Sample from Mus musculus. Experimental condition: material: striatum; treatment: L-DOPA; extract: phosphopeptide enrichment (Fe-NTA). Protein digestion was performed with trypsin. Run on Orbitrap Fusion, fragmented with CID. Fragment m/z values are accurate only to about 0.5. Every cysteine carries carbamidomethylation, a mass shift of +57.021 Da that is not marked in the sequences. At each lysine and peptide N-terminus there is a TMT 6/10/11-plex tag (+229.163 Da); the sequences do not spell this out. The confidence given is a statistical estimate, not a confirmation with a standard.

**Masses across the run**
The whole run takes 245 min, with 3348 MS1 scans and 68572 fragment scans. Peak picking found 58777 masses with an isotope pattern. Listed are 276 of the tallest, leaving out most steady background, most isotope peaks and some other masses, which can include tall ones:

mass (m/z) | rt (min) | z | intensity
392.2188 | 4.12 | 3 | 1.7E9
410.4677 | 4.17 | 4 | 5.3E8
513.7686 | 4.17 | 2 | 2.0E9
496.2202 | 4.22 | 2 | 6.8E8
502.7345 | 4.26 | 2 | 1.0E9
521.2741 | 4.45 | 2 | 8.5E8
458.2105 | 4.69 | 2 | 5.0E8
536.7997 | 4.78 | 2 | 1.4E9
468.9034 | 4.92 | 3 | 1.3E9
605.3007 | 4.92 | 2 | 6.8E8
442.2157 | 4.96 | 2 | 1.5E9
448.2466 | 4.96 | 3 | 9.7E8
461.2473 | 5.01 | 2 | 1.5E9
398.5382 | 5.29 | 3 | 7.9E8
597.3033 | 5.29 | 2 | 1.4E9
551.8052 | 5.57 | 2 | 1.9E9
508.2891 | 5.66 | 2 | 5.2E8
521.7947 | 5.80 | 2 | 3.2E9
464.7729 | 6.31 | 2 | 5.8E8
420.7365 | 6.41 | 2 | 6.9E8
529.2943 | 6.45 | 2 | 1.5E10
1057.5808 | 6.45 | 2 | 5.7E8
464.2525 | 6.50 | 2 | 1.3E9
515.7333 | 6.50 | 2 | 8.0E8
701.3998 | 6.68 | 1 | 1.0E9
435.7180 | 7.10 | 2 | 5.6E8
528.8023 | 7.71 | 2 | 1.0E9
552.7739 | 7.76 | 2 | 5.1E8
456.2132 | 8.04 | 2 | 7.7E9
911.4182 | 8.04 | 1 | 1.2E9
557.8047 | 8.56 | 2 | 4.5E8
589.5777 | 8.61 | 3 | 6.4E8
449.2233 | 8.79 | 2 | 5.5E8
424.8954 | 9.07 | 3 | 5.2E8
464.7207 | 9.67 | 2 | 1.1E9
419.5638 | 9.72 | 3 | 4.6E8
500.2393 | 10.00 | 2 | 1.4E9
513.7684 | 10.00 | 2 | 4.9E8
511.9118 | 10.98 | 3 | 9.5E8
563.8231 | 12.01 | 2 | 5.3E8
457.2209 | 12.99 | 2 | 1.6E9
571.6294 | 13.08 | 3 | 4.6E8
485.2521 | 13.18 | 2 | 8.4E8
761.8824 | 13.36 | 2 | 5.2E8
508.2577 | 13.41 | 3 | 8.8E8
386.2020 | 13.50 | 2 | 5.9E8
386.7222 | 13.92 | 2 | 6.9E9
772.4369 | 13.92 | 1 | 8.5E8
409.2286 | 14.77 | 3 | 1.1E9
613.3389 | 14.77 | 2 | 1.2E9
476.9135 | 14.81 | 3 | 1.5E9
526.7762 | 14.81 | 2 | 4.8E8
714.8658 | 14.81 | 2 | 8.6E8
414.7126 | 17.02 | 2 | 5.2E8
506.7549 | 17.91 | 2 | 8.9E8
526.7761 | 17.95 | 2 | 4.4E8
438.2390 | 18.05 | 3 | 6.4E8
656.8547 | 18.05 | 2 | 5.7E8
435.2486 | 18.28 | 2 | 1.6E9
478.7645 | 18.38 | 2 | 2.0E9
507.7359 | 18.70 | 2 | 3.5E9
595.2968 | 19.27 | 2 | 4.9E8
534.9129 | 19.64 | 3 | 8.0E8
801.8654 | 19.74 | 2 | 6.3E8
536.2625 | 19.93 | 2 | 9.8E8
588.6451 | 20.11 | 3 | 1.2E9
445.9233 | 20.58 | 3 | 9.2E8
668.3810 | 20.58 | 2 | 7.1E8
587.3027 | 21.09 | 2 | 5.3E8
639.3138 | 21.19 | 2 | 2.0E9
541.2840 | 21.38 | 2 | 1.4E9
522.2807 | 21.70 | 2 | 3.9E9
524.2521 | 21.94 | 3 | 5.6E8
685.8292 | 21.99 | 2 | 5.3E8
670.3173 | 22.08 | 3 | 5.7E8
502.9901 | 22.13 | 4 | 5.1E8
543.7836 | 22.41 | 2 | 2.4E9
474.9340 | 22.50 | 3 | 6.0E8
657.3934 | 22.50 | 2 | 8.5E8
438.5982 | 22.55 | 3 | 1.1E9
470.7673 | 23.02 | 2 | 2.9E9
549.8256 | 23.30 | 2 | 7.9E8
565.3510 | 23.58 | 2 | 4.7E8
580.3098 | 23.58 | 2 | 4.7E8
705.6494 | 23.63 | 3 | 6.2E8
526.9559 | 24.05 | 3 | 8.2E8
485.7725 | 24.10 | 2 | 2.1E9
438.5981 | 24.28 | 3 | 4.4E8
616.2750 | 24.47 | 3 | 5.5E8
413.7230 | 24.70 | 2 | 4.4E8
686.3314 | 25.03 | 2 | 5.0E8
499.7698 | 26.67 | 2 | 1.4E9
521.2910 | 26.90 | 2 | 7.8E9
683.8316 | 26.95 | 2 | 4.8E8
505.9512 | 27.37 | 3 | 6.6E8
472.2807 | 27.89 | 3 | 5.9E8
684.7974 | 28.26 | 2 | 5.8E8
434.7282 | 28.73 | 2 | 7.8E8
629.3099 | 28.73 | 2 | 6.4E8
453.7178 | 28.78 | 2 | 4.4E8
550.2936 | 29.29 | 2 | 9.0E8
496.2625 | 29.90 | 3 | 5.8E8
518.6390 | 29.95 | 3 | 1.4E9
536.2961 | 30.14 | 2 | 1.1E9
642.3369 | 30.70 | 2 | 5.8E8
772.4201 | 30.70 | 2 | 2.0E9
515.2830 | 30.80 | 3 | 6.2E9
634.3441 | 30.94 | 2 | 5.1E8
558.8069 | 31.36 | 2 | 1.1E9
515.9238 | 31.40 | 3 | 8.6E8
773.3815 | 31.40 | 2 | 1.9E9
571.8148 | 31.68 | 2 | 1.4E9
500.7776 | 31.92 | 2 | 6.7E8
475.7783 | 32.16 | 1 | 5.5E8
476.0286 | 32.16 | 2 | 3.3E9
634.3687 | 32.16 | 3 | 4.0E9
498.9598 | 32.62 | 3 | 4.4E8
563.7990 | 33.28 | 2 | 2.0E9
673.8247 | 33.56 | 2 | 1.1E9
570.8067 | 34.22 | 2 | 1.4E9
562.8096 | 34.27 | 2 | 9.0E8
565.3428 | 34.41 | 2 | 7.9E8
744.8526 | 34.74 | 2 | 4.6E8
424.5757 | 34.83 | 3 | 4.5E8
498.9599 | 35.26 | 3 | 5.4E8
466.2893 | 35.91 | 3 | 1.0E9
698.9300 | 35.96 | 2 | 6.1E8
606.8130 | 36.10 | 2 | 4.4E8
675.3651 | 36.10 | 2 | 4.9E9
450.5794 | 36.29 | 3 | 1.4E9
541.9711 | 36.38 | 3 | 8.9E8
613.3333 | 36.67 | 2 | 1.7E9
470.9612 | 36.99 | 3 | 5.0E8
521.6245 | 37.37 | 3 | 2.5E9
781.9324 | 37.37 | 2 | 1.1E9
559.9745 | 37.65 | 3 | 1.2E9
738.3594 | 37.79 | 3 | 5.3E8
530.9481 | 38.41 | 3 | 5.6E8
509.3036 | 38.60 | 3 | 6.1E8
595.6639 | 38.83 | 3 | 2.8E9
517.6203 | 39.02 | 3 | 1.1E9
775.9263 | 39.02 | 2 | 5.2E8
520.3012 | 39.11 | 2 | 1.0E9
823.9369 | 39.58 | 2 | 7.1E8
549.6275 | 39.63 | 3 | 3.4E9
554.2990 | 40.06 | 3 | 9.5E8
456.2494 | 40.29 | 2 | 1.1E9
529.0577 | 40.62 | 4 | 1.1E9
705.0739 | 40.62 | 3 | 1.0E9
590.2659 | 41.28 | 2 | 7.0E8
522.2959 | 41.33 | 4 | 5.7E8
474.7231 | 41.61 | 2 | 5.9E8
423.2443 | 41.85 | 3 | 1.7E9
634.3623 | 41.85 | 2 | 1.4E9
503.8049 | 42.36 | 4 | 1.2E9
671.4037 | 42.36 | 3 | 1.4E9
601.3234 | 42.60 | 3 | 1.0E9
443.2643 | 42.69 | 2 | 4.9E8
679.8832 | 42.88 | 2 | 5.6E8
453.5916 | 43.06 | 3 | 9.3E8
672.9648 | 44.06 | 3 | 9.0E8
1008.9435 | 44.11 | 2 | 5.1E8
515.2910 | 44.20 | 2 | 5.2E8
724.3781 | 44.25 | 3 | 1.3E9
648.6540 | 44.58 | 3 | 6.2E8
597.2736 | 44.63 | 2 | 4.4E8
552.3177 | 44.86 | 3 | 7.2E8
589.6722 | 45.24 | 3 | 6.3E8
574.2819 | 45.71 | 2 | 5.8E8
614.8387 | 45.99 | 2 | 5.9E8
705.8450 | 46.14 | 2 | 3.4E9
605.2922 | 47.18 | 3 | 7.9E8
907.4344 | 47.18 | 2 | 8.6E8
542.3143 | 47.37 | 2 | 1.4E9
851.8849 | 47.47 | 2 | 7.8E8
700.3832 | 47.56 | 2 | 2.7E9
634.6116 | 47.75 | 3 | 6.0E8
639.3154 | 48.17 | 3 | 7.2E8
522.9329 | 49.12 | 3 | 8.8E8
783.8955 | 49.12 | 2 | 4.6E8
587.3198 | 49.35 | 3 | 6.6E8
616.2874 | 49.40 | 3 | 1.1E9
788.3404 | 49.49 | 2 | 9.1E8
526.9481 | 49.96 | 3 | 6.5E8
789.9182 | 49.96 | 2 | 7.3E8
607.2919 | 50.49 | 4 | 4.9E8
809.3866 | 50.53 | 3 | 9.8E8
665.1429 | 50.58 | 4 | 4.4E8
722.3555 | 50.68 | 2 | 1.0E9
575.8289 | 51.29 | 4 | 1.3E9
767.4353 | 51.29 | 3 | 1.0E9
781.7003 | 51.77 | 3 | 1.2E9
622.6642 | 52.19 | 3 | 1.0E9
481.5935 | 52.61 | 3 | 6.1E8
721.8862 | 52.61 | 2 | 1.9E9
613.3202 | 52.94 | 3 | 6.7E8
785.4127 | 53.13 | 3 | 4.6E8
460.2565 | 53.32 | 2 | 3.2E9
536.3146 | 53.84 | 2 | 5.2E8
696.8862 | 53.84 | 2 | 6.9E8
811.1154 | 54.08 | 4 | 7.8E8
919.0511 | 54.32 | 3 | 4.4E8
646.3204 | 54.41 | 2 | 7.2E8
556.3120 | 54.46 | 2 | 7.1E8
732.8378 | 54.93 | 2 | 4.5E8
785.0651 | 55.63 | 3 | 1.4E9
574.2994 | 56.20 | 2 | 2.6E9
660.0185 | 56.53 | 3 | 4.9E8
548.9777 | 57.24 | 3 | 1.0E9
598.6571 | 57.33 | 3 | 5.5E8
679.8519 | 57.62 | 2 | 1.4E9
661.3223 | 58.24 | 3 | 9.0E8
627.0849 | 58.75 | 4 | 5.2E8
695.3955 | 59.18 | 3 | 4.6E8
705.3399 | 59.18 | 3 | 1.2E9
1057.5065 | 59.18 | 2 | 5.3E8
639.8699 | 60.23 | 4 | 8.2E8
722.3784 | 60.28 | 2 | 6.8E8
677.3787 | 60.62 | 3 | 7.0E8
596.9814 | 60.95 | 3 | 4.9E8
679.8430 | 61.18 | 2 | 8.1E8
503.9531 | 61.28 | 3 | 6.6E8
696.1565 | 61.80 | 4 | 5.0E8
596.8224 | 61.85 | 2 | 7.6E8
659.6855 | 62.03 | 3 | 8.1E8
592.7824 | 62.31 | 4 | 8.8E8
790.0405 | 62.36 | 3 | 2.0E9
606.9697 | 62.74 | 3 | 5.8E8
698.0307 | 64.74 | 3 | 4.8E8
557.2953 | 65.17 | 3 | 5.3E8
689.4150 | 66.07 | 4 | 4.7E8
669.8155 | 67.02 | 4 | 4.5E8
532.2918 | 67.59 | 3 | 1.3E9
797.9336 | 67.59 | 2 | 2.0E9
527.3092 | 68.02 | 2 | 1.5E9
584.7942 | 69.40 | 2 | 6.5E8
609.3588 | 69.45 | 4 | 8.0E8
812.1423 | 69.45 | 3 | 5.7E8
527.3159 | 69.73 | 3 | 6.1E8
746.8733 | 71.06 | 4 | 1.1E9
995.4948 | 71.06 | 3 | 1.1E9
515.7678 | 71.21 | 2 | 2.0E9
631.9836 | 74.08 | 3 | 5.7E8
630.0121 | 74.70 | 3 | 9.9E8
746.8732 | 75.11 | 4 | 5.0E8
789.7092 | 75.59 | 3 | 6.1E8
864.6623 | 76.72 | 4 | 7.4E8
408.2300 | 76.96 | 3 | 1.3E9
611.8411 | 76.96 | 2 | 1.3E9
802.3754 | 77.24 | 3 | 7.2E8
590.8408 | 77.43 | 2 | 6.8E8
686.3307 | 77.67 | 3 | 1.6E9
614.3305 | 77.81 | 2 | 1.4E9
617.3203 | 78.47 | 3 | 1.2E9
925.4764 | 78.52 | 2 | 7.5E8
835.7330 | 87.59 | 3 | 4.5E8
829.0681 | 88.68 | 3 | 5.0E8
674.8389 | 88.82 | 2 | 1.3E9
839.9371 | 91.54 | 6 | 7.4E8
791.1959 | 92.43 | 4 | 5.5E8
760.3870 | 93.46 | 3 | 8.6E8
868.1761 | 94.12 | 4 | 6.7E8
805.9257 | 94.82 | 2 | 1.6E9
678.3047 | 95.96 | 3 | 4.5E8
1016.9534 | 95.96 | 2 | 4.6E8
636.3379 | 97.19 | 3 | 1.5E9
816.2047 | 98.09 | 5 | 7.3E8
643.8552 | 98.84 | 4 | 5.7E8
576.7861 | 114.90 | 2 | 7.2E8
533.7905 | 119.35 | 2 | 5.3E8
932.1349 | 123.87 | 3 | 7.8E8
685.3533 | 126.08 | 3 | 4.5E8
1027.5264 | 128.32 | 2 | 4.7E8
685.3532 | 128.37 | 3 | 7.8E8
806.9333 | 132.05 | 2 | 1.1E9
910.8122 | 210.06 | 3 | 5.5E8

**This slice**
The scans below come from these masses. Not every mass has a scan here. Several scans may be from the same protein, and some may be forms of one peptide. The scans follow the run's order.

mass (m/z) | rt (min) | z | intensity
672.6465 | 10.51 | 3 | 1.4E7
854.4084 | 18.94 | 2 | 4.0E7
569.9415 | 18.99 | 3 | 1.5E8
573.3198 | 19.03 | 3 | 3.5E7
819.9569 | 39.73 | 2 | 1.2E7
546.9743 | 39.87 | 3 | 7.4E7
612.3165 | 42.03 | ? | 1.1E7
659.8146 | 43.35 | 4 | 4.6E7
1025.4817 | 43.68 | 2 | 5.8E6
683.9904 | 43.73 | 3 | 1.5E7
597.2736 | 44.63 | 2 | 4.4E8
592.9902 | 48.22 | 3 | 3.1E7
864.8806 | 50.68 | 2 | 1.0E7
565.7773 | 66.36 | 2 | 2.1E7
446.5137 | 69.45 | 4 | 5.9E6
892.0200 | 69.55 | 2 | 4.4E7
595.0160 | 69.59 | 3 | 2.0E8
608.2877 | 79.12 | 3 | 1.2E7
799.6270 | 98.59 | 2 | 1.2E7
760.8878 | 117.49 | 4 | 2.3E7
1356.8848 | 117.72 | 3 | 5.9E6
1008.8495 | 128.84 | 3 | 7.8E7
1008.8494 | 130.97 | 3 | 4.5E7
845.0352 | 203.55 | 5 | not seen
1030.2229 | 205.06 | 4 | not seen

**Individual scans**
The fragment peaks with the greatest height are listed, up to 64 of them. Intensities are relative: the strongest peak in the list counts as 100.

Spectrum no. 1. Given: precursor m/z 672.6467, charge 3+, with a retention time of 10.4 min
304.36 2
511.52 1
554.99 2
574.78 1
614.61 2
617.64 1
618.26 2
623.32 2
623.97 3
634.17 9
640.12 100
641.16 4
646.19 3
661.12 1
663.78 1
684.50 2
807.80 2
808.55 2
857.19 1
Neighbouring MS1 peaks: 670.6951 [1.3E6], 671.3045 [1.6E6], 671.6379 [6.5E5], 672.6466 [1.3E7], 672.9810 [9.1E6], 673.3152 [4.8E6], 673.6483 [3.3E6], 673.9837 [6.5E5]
Top candidate: RGPGAAGPGAS(ph)GSGHGEER - 45%; alternatively RGPGAAGPGASGS(ph)GHGEER - 45%
The site of the modification is ambiguous.
Source protein: Alpha-2A adrenergic receptor (Adra2a, Q01338)
Peak assignments under the best match:
y2 +ER: 304.36
b14-H3PO4^2: 646.19
parent-H3PO4^3: 640.12

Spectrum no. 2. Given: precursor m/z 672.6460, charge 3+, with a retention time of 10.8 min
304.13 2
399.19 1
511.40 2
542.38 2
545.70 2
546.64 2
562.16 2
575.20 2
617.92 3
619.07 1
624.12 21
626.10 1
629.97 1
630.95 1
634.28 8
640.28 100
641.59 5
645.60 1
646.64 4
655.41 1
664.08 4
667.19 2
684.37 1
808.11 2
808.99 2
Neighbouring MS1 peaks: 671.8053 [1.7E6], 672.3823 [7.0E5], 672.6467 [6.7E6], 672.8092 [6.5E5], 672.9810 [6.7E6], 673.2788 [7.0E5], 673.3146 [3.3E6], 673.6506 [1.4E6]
Top candidate: RGPGAAGPGAS(ph)GSGHGEER - 60%; alternatively RGPGAAGPGASGS(ph)GHGEER - 30%
The site of the modification is ambiguous.
Source protein: Alpha-2A adrenergic receptor (Adra2a, Q01338)
Peak assignments under the best match:
b10^2: 511.40
b13-H3PO4^2: 617.92
b14-H3PO4^2: 646.64
parent-H3PO4^3: 640.28

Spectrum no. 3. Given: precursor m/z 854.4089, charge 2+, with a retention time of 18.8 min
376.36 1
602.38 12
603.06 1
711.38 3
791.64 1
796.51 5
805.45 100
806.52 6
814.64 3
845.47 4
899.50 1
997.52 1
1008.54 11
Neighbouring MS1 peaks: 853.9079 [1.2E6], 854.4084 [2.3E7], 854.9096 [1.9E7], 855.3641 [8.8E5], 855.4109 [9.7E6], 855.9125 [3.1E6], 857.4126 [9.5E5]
Top candidate: SHGAEGGGGS(ph)PEK - 90%
Source protein: Ubiquitin carboxyl-terminal hydrolase MINDY-1 (Mindy1, Q76LS9)
Peak assignments:
y1 +K: 376.36
y3 +PE: 602.38
b5: 711.38
y8-H3PO4: 899.50
b10-H3PO4: 1008.54
parent-H3PO4^2: 805.45
parent-H2O^2: 845.47

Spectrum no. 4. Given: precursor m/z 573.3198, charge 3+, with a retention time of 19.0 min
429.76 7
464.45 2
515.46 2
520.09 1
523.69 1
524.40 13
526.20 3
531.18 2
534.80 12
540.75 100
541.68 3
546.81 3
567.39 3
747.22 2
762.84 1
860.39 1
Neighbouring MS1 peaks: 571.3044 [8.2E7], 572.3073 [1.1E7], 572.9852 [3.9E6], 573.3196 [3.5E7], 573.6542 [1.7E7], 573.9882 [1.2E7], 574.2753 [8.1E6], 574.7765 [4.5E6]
Top candidate: RKDSTS(ph)EK - 55%; alternatively RKDS(ph)TSEK - 30%; alternatively RKDST(ph)SEK - 5%
The site of the modification is ambiguous.
Source protein: Syntaxin-18 (Stx18, Q8VDS8)
Peak assignments under the best match:
y5: 860.39
b3^2 +RKD: 429.76
parent-H3PO4^3: 540.75
parent-H2O^3: 567.39

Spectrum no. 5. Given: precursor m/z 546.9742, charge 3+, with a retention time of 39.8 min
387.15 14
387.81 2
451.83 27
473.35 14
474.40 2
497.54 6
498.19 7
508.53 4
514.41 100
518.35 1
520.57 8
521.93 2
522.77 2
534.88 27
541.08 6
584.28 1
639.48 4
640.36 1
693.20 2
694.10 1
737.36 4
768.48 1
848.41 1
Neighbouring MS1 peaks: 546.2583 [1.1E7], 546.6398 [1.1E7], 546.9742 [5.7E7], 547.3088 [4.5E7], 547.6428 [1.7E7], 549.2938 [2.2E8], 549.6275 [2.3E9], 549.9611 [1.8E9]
Top candidate: AKDEPS(ph)PK - 99%
Source protein: cAMP and cAMP-inhibited cGMP 3',5'-cyclic phosphodiesterase 10A (Pde10a, Q8CA95)
Peak assignments:
y2 +PK: 473.35
y4 +PS(ph): 737.36
b3^2 +AKD: 387.15
b4^2 +E: 451.83
y4-H3PO4: 639.48
y5-H3PO4: 768.48
b6-H3PO4^2: 534.88
parent-H3PO4^3: 514.41
parent-H2O^3: 541.08
y2 iso1: 474.40

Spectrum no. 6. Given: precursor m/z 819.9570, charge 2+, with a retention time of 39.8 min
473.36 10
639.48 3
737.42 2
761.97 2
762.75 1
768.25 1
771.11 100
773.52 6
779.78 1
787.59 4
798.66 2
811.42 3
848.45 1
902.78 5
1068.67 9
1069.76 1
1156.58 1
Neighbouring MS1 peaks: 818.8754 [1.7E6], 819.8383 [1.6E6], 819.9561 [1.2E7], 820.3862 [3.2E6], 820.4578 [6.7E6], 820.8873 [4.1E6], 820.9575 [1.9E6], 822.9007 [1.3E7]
Top candidate: AKDEPS(ph)PK - 90%
Source protein: cAMP and cAMP-inhibited cGMP 3',5'-cyclic phosphodiesterase 10A (Pde10a, Q8CA95)
Peak assignments:
y2 +PK: 473.36
y4 +PS(ph): 737.42
b3 +AKD: 773.52
b4 +E: 902.78
y4-H3PO4: 639.48
y5-H2O: 848.45
b6-H3PO4: 1068.67
parent-H3PO4^2: 771.11
b6-H3PO4 iso1: 1069.76

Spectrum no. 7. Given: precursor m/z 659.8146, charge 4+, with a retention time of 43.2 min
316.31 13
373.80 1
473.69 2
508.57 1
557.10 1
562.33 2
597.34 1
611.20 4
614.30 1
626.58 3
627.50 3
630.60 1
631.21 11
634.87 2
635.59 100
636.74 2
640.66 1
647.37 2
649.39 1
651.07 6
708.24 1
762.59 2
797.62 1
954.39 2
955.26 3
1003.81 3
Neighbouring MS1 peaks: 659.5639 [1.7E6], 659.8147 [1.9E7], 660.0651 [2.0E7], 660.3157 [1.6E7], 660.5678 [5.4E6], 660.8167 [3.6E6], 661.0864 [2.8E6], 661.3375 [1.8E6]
Top candidate: VMHTQCHSTPDS(ph)AEDVRK - 45%; alternatively VMHTQCHST(ph)PDSAEDVRK - 30%; alternatively VMHTQCHS(ph)TPDSAEDVRK - 10%
The site of the modification is ambiguous.
Source protein: Alpha-2-HS-glycoprotein (Ahsg, P29699)
Peak assignments under the best match:
y3^2 +VRK: 316.31
b7^2: 562.33
b14^3 or y3: 631.21
parent-H3PO4^4: 635.59

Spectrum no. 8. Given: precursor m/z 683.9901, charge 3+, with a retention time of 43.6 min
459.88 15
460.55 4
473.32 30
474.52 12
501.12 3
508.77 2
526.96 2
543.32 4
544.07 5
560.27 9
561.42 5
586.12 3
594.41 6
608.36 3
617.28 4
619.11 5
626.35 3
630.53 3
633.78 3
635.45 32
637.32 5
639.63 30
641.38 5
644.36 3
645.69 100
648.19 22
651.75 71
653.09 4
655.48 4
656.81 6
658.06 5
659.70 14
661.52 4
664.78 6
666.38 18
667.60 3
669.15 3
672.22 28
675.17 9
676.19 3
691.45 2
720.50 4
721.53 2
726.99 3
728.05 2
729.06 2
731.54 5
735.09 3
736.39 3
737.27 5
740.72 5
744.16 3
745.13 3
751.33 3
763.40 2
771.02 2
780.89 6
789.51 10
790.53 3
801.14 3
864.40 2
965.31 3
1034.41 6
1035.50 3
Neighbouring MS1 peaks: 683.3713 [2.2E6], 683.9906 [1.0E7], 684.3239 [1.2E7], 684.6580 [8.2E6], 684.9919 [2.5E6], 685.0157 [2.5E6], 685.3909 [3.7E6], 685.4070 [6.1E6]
Top candidate: GSASSGSTTS(ph)PTCSPK - 75%; alternatively GSASSGSTTSPT(ph)CSPK - 10%; alternatively GSASSGSTT(ph)SPTCSPK - 10%
The site of the modification is ambiguous.
Source protein: Sterile alpha motif domain-containing protein 14 (Samd14, Q8K070)
Peak assignments under the best match:
y2 +PK: 473.32
y3 +S: 560.27
y6^2 +PTC: 459.88
b7: 763.40
b8 +T: 864.40
b9 +T: 965.31
b14^2: 789.51
y9-H2O^2: 635.45
b10-H3PO4: 1034.41
a6: 648.19
parent-H3PO4^3: 651.75
y2 iso1: 474.52
b10-H3PO4 iso1: 1035.50

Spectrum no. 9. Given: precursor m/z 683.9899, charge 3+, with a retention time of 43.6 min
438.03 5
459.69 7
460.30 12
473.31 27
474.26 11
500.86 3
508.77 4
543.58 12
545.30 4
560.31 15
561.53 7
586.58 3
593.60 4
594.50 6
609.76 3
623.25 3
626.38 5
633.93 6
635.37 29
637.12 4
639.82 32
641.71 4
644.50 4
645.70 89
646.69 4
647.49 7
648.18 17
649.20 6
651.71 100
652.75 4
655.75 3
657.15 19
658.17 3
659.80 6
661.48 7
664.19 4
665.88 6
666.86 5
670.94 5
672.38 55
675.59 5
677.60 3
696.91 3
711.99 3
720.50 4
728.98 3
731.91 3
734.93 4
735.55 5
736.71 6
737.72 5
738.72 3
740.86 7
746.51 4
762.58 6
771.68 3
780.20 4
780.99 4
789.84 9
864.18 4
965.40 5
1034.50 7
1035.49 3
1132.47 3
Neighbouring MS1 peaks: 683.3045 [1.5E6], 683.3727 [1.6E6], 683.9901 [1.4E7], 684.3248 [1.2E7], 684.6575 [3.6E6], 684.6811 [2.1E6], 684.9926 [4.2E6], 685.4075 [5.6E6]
Top candidate: GSASSGSTTS(ph)PTCSPK - 85%; alternatively GSASSGSTT(ph)SPTCSPK - 5%
The site of the modification is ambiguous.
Source protein: Sterile alpha motif domain-containing protein 14 (Samd14, Q8K070)
Peak assignments under the best match:
y2 +PK: 473.31
y3 +S: 560.31
y4 +C: 720.50
y7^2 +S(ph)PT: 543.58
b9: 965.40
b10 +S(ph): 1132.47
y9-H2O^2: 635.37
b10-H3PO4: 1034.50
parent-H3PO4^3: 651.71
y2 iso1: 474.26
b10-H3PO4 iso1: 1035.49

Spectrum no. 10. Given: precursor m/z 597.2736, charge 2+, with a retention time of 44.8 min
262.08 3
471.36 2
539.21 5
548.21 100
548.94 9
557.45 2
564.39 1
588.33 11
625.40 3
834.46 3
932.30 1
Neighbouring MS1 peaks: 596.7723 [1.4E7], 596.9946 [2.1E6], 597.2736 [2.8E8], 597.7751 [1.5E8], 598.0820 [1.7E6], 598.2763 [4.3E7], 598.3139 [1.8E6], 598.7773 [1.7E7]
Top candidate: TAS(ph)FSESR - 55%; alternatively T(ph)ASFSESR - 30%; alternatively none of these - 15%
The site of the modification is ambiguous.
Source protein: ATP-citrate synthase (Acly, Q3V117)
Peak assignments under the best match:
y2 +SR: 262.08
y5 +FSE: 625.40
b6: 932.30
b3-H3PO4: 471.36
b6-H3PO4: 834.46
parent-H3PO4^2: 548.21
parent-H2O^2: 588.33

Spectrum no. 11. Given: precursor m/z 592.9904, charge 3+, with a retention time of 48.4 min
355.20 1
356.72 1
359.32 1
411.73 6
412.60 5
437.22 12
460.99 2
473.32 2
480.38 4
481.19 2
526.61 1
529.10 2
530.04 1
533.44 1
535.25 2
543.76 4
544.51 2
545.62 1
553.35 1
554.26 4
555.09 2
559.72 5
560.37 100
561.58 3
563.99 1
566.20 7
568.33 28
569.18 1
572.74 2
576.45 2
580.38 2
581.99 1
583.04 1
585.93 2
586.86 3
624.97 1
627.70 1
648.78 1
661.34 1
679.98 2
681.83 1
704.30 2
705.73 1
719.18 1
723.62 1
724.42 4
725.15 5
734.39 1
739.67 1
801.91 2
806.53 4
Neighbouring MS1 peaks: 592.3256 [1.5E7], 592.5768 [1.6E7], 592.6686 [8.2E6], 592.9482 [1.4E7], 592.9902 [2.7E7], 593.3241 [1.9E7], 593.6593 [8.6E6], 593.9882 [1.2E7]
Top candidate: unassigned

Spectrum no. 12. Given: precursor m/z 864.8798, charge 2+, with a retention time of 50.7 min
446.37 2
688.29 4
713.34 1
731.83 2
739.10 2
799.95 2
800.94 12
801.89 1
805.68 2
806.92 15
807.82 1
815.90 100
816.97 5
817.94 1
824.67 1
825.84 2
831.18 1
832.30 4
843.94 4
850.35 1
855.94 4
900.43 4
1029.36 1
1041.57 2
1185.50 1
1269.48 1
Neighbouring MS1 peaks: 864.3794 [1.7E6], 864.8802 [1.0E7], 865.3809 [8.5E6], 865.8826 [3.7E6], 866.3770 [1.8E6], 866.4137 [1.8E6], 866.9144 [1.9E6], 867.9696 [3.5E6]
Top candidate: TEVEPDESS(ph)AAER - 50%; alternatively TEVEPDES(ph)SAAER - 40%
The site of the modification is ambiguous.
Source protein: Alpha-2C adrenergic receptor (Adra2c, Q01337)
Peak assignments under the best match:
y9: 1041.57
b4: 688.29
b6 +PD: 900.43
b9-H3PO4: 1185.50
parent-H3PO4^2: 815.90
parent-H2O^2: 855.94

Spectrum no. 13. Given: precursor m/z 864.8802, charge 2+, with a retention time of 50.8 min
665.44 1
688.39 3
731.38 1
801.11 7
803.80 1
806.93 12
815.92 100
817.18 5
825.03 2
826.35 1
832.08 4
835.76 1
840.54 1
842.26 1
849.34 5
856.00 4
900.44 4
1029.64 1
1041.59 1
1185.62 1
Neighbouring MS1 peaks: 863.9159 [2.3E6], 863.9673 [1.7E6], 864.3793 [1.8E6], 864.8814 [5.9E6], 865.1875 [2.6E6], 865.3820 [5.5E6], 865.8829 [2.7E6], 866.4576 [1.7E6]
Top candidate: TEVEPDESS(ph)AAER - 45%; alternatively TEVEPDES(ph)SAAER - 40%
The site of the modification is ambiguous.
Source protein: Alpha-2C adrenergic receptor (Adra2c, Q01337)
Peak assignments under the best match:
b4: 688.39
b6 +PD: 900.44
y7-H3PO4: 731.38
b9-H3PO4: 1185.62
parent-H3PO4^2: 815.92
parent-H2O^2: 856.00

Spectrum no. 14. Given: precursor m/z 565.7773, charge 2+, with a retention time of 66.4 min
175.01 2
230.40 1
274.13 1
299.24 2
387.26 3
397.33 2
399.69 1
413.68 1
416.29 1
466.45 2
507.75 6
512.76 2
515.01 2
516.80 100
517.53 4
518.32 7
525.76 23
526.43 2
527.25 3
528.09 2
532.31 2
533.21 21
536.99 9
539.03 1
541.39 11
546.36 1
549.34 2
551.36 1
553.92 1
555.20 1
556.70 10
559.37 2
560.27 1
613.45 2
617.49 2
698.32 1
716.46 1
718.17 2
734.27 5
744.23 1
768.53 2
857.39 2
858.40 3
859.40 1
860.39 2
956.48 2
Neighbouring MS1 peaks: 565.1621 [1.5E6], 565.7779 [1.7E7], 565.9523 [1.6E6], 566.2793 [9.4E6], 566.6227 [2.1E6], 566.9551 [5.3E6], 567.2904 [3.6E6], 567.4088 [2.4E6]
Top candidate: S(ph)SEMLVR - 95%
Source protein: Kinesin light chain (Klc2, Q91YS4)
Peak assignments:
y3 +LVR: 387.26
y4 +M: 518.32
y6 +SE: 734.27
b3 +S(ph)SE: 613.45
b6 +MLV: 956.48
b6-H3PO4: 858.40
parent-H3PO4^2: 516.80
parent-H2O^2: 556.70
b6-H3PO4 iso1: 859.40

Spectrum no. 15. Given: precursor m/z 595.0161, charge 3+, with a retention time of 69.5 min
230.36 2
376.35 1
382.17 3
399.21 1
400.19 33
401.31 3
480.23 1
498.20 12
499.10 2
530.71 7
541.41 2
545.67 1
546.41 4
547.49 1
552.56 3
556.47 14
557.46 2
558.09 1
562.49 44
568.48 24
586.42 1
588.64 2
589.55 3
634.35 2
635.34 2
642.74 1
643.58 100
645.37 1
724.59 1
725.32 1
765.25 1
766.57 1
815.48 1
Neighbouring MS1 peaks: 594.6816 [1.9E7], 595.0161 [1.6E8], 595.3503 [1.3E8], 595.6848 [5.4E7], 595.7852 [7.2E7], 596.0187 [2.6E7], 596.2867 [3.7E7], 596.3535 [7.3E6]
Top candidate: ST(ph)PEKLNVK - 70%; alternatively S(ph)TPEKLNVK - 25%
The site of the modification is ambiguous.
Source protein: cAMP and cAMP-inhibited cGMP 3',5'-cyclic phosphodiesterase 10A (Pde10a, Q8CA95)
Peak assignments under the best match:
y5^2: 530.71
y7^2 +PE: 643.58
b2 +ST(ph): 498.20
b5^2 +PEK: 541.41
b2-H3PO4: 400.19
parent-H3PO4^3: 562.49
b2-H3PO4 iso1: 401.31
b2 iso1: 499.10

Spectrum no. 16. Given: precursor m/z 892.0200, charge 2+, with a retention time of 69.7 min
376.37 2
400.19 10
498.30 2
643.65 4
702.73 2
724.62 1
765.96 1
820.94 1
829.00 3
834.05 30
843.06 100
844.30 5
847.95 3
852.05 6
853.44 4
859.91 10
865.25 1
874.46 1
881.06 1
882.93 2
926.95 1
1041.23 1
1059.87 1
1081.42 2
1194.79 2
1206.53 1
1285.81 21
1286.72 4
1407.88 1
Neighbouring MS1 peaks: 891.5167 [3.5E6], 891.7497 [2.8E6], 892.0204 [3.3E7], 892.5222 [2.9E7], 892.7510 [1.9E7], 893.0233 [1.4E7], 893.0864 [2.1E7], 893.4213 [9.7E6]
Top candidate: ST(ph)PEKLNVK - 85%; alternatively S(ph)TPEKLNVK - 10%
The site of the modification is ambiguous.
Source protein: cAMP and cAMP-inhibited cGMP 3',5'-cyclic phosphodiesterase 10A (Pde10a, Q8CA95)
Peak assignments under the best match:
y1 +K: 376.37
y7: 1285.81
y7^2: 643.65
b2 +ST(ph): 498.30
b6: 1194.79
b8 +NV: 1407.88
b2-H3PO4: 400.19
parent-H3PO4^2: 843.06
parent-H2O^2: 882.93
y7 iso1: 1286.72

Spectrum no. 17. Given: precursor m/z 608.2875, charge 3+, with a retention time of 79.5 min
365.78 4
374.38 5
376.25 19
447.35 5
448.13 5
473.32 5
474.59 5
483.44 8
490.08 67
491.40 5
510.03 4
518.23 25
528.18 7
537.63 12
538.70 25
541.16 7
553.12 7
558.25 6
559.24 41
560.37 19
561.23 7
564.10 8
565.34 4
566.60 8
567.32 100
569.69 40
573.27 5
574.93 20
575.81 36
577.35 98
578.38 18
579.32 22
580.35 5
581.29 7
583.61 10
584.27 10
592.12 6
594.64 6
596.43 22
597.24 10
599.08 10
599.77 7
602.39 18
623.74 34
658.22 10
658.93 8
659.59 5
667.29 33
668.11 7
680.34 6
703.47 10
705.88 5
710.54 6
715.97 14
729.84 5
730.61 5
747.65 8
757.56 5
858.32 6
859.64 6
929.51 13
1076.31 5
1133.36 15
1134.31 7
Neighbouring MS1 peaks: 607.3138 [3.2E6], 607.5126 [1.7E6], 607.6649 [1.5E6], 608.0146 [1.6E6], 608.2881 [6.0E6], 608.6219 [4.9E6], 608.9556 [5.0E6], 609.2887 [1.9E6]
Top candidate: SQS(ph)MDAM(ox)GLSNK - 70%; alternatively S(ph)QSMDAM(ox)GLSNK - 25%
The site of the modification is ambiguous.
Source protein: Rap1 GTPase-activating protein 1 (Rap1gap, A2ALS5)
Peak assignments under the best match:
y1 +K: 376.25
y3 +SN: 577.35
y7^2: 483.44
b5: 858.32
b7 +AM(ox): 1076.31
b7^2: 538.70
b8 +G: 1133.36
b8^2: 567.32
b9^2 +L: 623.74
b10^2 +S: 667.29
y2-NH3: 473.32
b8-H3PO4^2: 518.23
b9-H3PO4^2: 574.93
b10-H2O^2: 658.22
a3: 584.27
b7-H3PO4^2 or y2: 490.08
parent-H3PO4^3: 575.81
parent-H2O^3: 602.39
y3 iso1: 578.38
b8 iso1: 1134.31

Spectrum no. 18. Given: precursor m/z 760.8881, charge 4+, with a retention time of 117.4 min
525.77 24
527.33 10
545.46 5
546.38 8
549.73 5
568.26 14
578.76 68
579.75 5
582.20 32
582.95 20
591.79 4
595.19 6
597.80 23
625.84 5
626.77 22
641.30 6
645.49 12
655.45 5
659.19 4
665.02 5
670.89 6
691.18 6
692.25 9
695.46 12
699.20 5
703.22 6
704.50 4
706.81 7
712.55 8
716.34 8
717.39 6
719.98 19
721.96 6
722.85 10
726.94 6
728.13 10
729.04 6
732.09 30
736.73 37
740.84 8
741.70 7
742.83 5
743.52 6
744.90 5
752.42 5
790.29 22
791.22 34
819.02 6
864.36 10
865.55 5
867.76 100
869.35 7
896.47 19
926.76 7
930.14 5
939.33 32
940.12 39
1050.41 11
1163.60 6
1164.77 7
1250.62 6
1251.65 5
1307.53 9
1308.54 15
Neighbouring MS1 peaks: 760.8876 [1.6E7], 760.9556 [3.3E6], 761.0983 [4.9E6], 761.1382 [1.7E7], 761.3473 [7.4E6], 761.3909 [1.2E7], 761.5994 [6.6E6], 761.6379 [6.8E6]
Top candidate: GEETAM(ox)WISGPGPAPSKST(ph)PEK - 50%; alternatively GEETAM(ox)WISGPGPAPS(ph)KSTPEK - 25%; alternatively GEETAM(ox)WISGPGPAPSKS(ph)TPEK - 20%
The site of the modification is ambiguous.
Source protein: cAMP and cAMP-inhibited cGMP 3',5'-cyclic phosphodiesterase 10A (Pde10a, Q8CA95)
Peak assignments under the best match:
y12^2: 867.76
y12^3: 578.76
y13^2 +G: 896.47
y13^3: 597.80
y14^2 +S: 939.33
y14^3: 626.77
b3 +GEE: 545.46
b6 +TAM(ox): 864.36
b7 +W: 1050.41
b7^2: 525.77
b8 +I: 1163.60
b8^2: 582.20
b9 +S: 1250.62
b10 +G: 1307.53
b3-H2O: 527.33
y11^3 or y12-H3PO4^3: 546.38
parent-H3PO4^4: 736.73
b6 iso1: 865.55
b9 iso1: 1251.65

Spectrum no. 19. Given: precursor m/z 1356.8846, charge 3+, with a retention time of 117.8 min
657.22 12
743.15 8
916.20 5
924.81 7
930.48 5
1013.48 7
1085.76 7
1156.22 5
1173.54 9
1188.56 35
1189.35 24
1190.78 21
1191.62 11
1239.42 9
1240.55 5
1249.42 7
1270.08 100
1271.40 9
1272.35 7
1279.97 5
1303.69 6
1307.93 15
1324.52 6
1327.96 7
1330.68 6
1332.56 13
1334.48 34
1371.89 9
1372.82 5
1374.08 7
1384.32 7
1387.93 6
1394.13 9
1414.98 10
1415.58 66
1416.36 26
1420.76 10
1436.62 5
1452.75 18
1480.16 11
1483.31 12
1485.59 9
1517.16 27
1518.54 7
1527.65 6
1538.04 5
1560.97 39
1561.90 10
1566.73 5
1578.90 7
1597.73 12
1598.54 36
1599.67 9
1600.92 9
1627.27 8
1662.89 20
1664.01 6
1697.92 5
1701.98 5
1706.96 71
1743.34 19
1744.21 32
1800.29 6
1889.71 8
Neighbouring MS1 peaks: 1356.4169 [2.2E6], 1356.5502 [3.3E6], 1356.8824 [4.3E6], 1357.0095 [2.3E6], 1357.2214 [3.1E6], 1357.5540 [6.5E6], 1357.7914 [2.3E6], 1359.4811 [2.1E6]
Top candidate: none found

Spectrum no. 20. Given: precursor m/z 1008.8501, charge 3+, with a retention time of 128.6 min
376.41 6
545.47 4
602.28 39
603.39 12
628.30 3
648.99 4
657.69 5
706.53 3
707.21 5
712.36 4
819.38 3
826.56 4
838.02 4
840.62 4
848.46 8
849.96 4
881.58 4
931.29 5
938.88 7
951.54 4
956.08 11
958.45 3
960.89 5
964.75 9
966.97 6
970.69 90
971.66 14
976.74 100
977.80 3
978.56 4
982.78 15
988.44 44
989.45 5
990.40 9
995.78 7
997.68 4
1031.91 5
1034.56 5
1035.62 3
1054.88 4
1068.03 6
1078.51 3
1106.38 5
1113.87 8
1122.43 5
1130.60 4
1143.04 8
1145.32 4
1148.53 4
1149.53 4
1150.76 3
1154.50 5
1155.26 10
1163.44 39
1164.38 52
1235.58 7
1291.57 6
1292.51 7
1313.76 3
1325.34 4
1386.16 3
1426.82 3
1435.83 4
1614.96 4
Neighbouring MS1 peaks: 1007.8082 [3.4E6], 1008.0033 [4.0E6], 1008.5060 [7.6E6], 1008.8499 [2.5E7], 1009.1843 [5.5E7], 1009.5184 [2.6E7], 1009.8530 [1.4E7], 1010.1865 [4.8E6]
Top candidate: GEETAMWISGPGPAPSKST(ph)PEK - 75%; alternatively GEETAMWISGPGPAPSKS(ph)TPEK - 15%; alternatively GEETAMWISGPGPAPS(ph)KSTPEK - 5%
The site of the modification is ambiguous.
Source protein: cAMP and cAMP-inhibited cGMP 3',5'-cyclic phosphodiesterase 10A (Pde10a, Q8CA95)
Peak assignments under the best match:
y1 +K: 376.41
y3 +PE: 602.28
y8^2: 706.53
b3 +GEE: 545.47
b6 +TAM: 848.46
b7 +W: 1034.56
b10 +ISG: 1291.57
b21^2: 1325.34
y8-H3PO4: 1313.76
b4-H2O: 628.30
b19-H3PO4^2: 1163.44
y3 iso1: 603.39
b7 iso1: 1035.62

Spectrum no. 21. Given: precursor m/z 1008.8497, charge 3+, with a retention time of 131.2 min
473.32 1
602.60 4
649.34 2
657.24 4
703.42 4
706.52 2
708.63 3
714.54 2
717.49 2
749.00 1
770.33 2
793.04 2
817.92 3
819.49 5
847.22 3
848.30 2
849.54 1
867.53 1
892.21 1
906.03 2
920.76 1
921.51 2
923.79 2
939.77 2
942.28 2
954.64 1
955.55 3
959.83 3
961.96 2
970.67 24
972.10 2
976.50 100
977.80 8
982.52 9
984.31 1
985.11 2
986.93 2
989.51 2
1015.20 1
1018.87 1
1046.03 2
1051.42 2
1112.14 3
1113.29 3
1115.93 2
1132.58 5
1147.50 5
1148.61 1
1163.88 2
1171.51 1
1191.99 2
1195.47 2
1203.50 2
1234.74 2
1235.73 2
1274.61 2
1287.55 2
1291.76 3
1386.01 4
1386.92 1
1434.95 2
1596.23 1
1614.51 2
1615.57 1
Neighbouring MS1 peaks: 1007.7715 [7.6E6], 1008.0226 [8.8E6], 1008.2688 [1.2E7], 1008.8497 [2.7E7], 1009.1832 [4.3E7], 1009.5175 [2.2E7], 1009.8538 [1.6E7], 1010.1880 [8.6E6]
Top candidate: GEETAMWISGPGPAPSKS(ph)TPEK - 50%; alternatively GEETAMWISGPGPAPSKST(ph)PEK - 20%; alternatively GEETAMWISGPGPAPS(ph)KSTPEK - 15%
The site of the modification is ambiguous.
Source protein: cAMP and cAMP-inhibited cGMP 3',5'-cyclic phosphodiesterase 10A (Pde10a, Q8CA95)
Peak assignments under the best match:
y3 +PEK: 602.60
y4 +T: 703.42
b5: 717.49
b8 +MWI: 1147.50
b9 +S: 1234.74
b10 +G: 1291.76
y19-H3PO4^2: 1191.99
parent-H3PO4^3: 976.50
b8 iso1: 1148.61

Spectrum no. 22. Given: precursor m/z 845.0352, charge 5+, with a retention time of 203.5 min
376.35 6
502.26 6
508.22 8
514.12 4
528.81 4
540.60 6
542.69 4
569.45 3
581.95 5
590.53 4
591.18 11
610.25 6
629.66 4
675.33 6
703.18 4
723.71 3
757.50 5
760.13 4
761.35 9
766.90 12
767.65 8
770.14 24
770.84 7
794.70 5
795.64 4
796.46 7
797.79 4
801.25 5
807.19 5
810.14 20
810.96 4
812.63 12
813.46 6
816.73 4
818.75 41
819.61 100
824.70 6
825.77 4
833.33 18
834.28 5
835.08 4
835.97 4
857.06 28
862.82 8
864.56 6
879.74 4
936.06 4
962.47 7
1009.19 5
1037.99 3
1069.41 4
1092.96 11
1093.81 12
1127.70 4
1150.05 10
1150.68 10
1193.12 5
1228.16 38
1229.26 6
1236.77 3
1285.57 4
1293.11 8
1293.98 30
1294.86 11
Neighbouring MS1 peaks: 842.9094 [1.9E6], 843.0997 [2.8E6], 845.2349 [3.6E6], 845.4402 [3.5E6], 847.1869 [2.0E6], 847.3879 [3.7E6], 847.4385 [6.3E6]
Top candidate: ILLPQFGGYWIEGTNHEISSLPETEPLQS(ph)PTTK - 80%; alternatively none of these - 20%
Source protein: Rap1 GTPase-activating protein 1 (Rap1gap, A2ALS5), if the peptide is right
Peak assignments:
y1 +K: 376.35
y4 +PTT: 675.33
y8^2: 591.18
y12^2: 818.75
b3 +ILL: 569.45
b5 +PQ: 794.70
b17^2: 1092.96
b18^2 +I: 1150.05
b19^2 +S: 1193.12
b20^2 +S: 1236.77

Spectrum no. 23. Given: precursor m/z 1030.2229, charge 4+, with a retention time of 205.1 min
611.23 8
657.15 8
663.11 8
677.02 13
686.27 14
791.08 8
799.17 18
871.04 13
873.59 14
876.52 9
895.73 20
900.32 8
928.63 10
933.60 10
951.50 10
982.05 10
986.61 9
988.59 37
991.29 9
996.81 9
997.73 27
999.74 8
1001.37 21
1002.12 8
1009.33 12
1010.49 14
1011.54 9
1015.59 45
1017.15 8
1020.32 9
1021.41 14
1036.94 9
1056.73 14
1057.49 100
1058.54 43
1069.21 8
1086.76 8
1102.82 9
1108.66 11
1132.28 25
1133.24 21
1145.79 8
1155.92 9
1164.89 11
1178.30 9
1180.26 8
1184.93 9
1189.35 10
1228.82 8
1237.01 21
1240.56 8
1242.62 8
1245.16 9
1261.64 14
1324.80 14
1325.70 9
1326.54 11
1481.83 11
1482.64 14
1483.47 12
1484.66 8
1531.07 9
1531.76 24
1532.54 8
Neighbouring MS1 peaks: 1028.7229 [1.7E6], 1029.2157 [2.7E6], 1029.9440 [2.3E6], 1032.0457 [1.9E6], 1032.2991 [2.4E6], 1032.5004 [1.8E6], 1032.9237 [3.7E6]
Top candidate: unknown

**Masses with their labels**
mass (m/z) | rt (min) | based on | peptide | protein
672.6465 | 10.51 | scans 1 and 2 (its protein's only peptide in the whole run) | RGPGAAGPGAS(ph)GSGHGEER (site uncertain) | Adra2a (rests on one peptide)
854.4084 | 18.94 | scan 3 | SHGAEGGGGS(ph)PEK | Mindy1
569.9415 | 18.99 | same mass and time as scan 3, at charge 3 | SHGAEGGGGS(ph)PEK | Mindy1
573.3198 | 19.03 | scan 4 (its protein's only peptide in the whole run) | RKDSTS(ph)EK (site uncertain) | Stx18 (rests on one peptide)
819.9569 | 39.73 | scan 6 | AKDEPS(ph)PK | Pde10a
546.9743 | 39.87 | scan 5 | AKDEPS(ph)PK | Pde10a
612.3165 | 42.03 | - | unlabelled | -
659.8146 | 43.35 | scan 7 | VMHTQCHSTPDS(ph)AEDVRK (site uncertain) | Ahsg
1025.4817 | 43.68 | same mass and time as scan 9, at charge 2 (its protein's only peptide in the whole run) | GSASSGSTTS(ph)PTCSPK (site uncertain) | Samd14 (rests on one peptide)
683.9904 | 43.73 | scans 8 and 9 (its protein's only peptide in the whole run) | GSASSGSTTS(ph)PTCSPK (site uncertain) | Samd14 (rests on one peptide)
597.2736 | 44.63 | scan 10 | TAS(ph)FSESR (site uncertain) | Acly
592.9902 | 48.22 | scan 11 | unlabelled | -
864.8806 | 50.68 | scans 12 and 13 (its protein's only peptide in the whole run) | TEVEPDESS(ph)AAER (site uncertain) | Adra2c (rests on one peptide)
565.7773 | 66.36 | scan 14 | S(ph)SEMLVR | Klc2
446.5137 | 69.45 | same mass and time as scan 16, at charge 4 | ST(ph)PEKLNVK (site uncertain) | Pde10a
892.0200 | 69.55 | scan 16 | ST(ph)PEKLNVK (site uncertain) | Pde10a
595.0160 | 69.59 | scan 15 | ST(ph)PEKLNVK (site uncertain) | Pde10a
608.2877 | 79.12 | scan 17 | SQS(ph)MDAM(ox)GLSNK (site uncertain) | Rap1gap
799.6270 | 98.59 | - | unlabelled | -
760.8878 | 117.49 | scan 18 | GEETAM(ox)WISGPGPAPSKST(ph)PEK (site uncertain) | Pde10a
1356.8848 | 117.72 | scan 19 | unlabelled | -
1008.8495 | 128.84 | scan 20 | GEETAMWISGPGPAPSKST(ph)PEK (site uncertain) | Pde10a
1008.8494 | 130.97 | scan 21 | GEETAMWISGPGPAPSKS(ph)TPEK (site uncertain) | Pde10a
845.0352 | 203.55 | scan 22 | ILLPQFGGYWIEGTNHEISSLPETEPLQS(ph)PTTK (uncertain) | Rap1gap, if the peptide is right
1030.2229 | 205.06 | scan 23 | unlabelled | -

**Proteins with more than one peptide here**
- Scans 5, 6, 15, 16, 18, 20 and 21: 3 peptides of cAMP and cAMP-inhibited cGMP 3',5'-cyclic phosphodiesterase 10A (Pde10a, Q8CA95). These scans cover residues 58-65 and 762-787 of its 790 residues.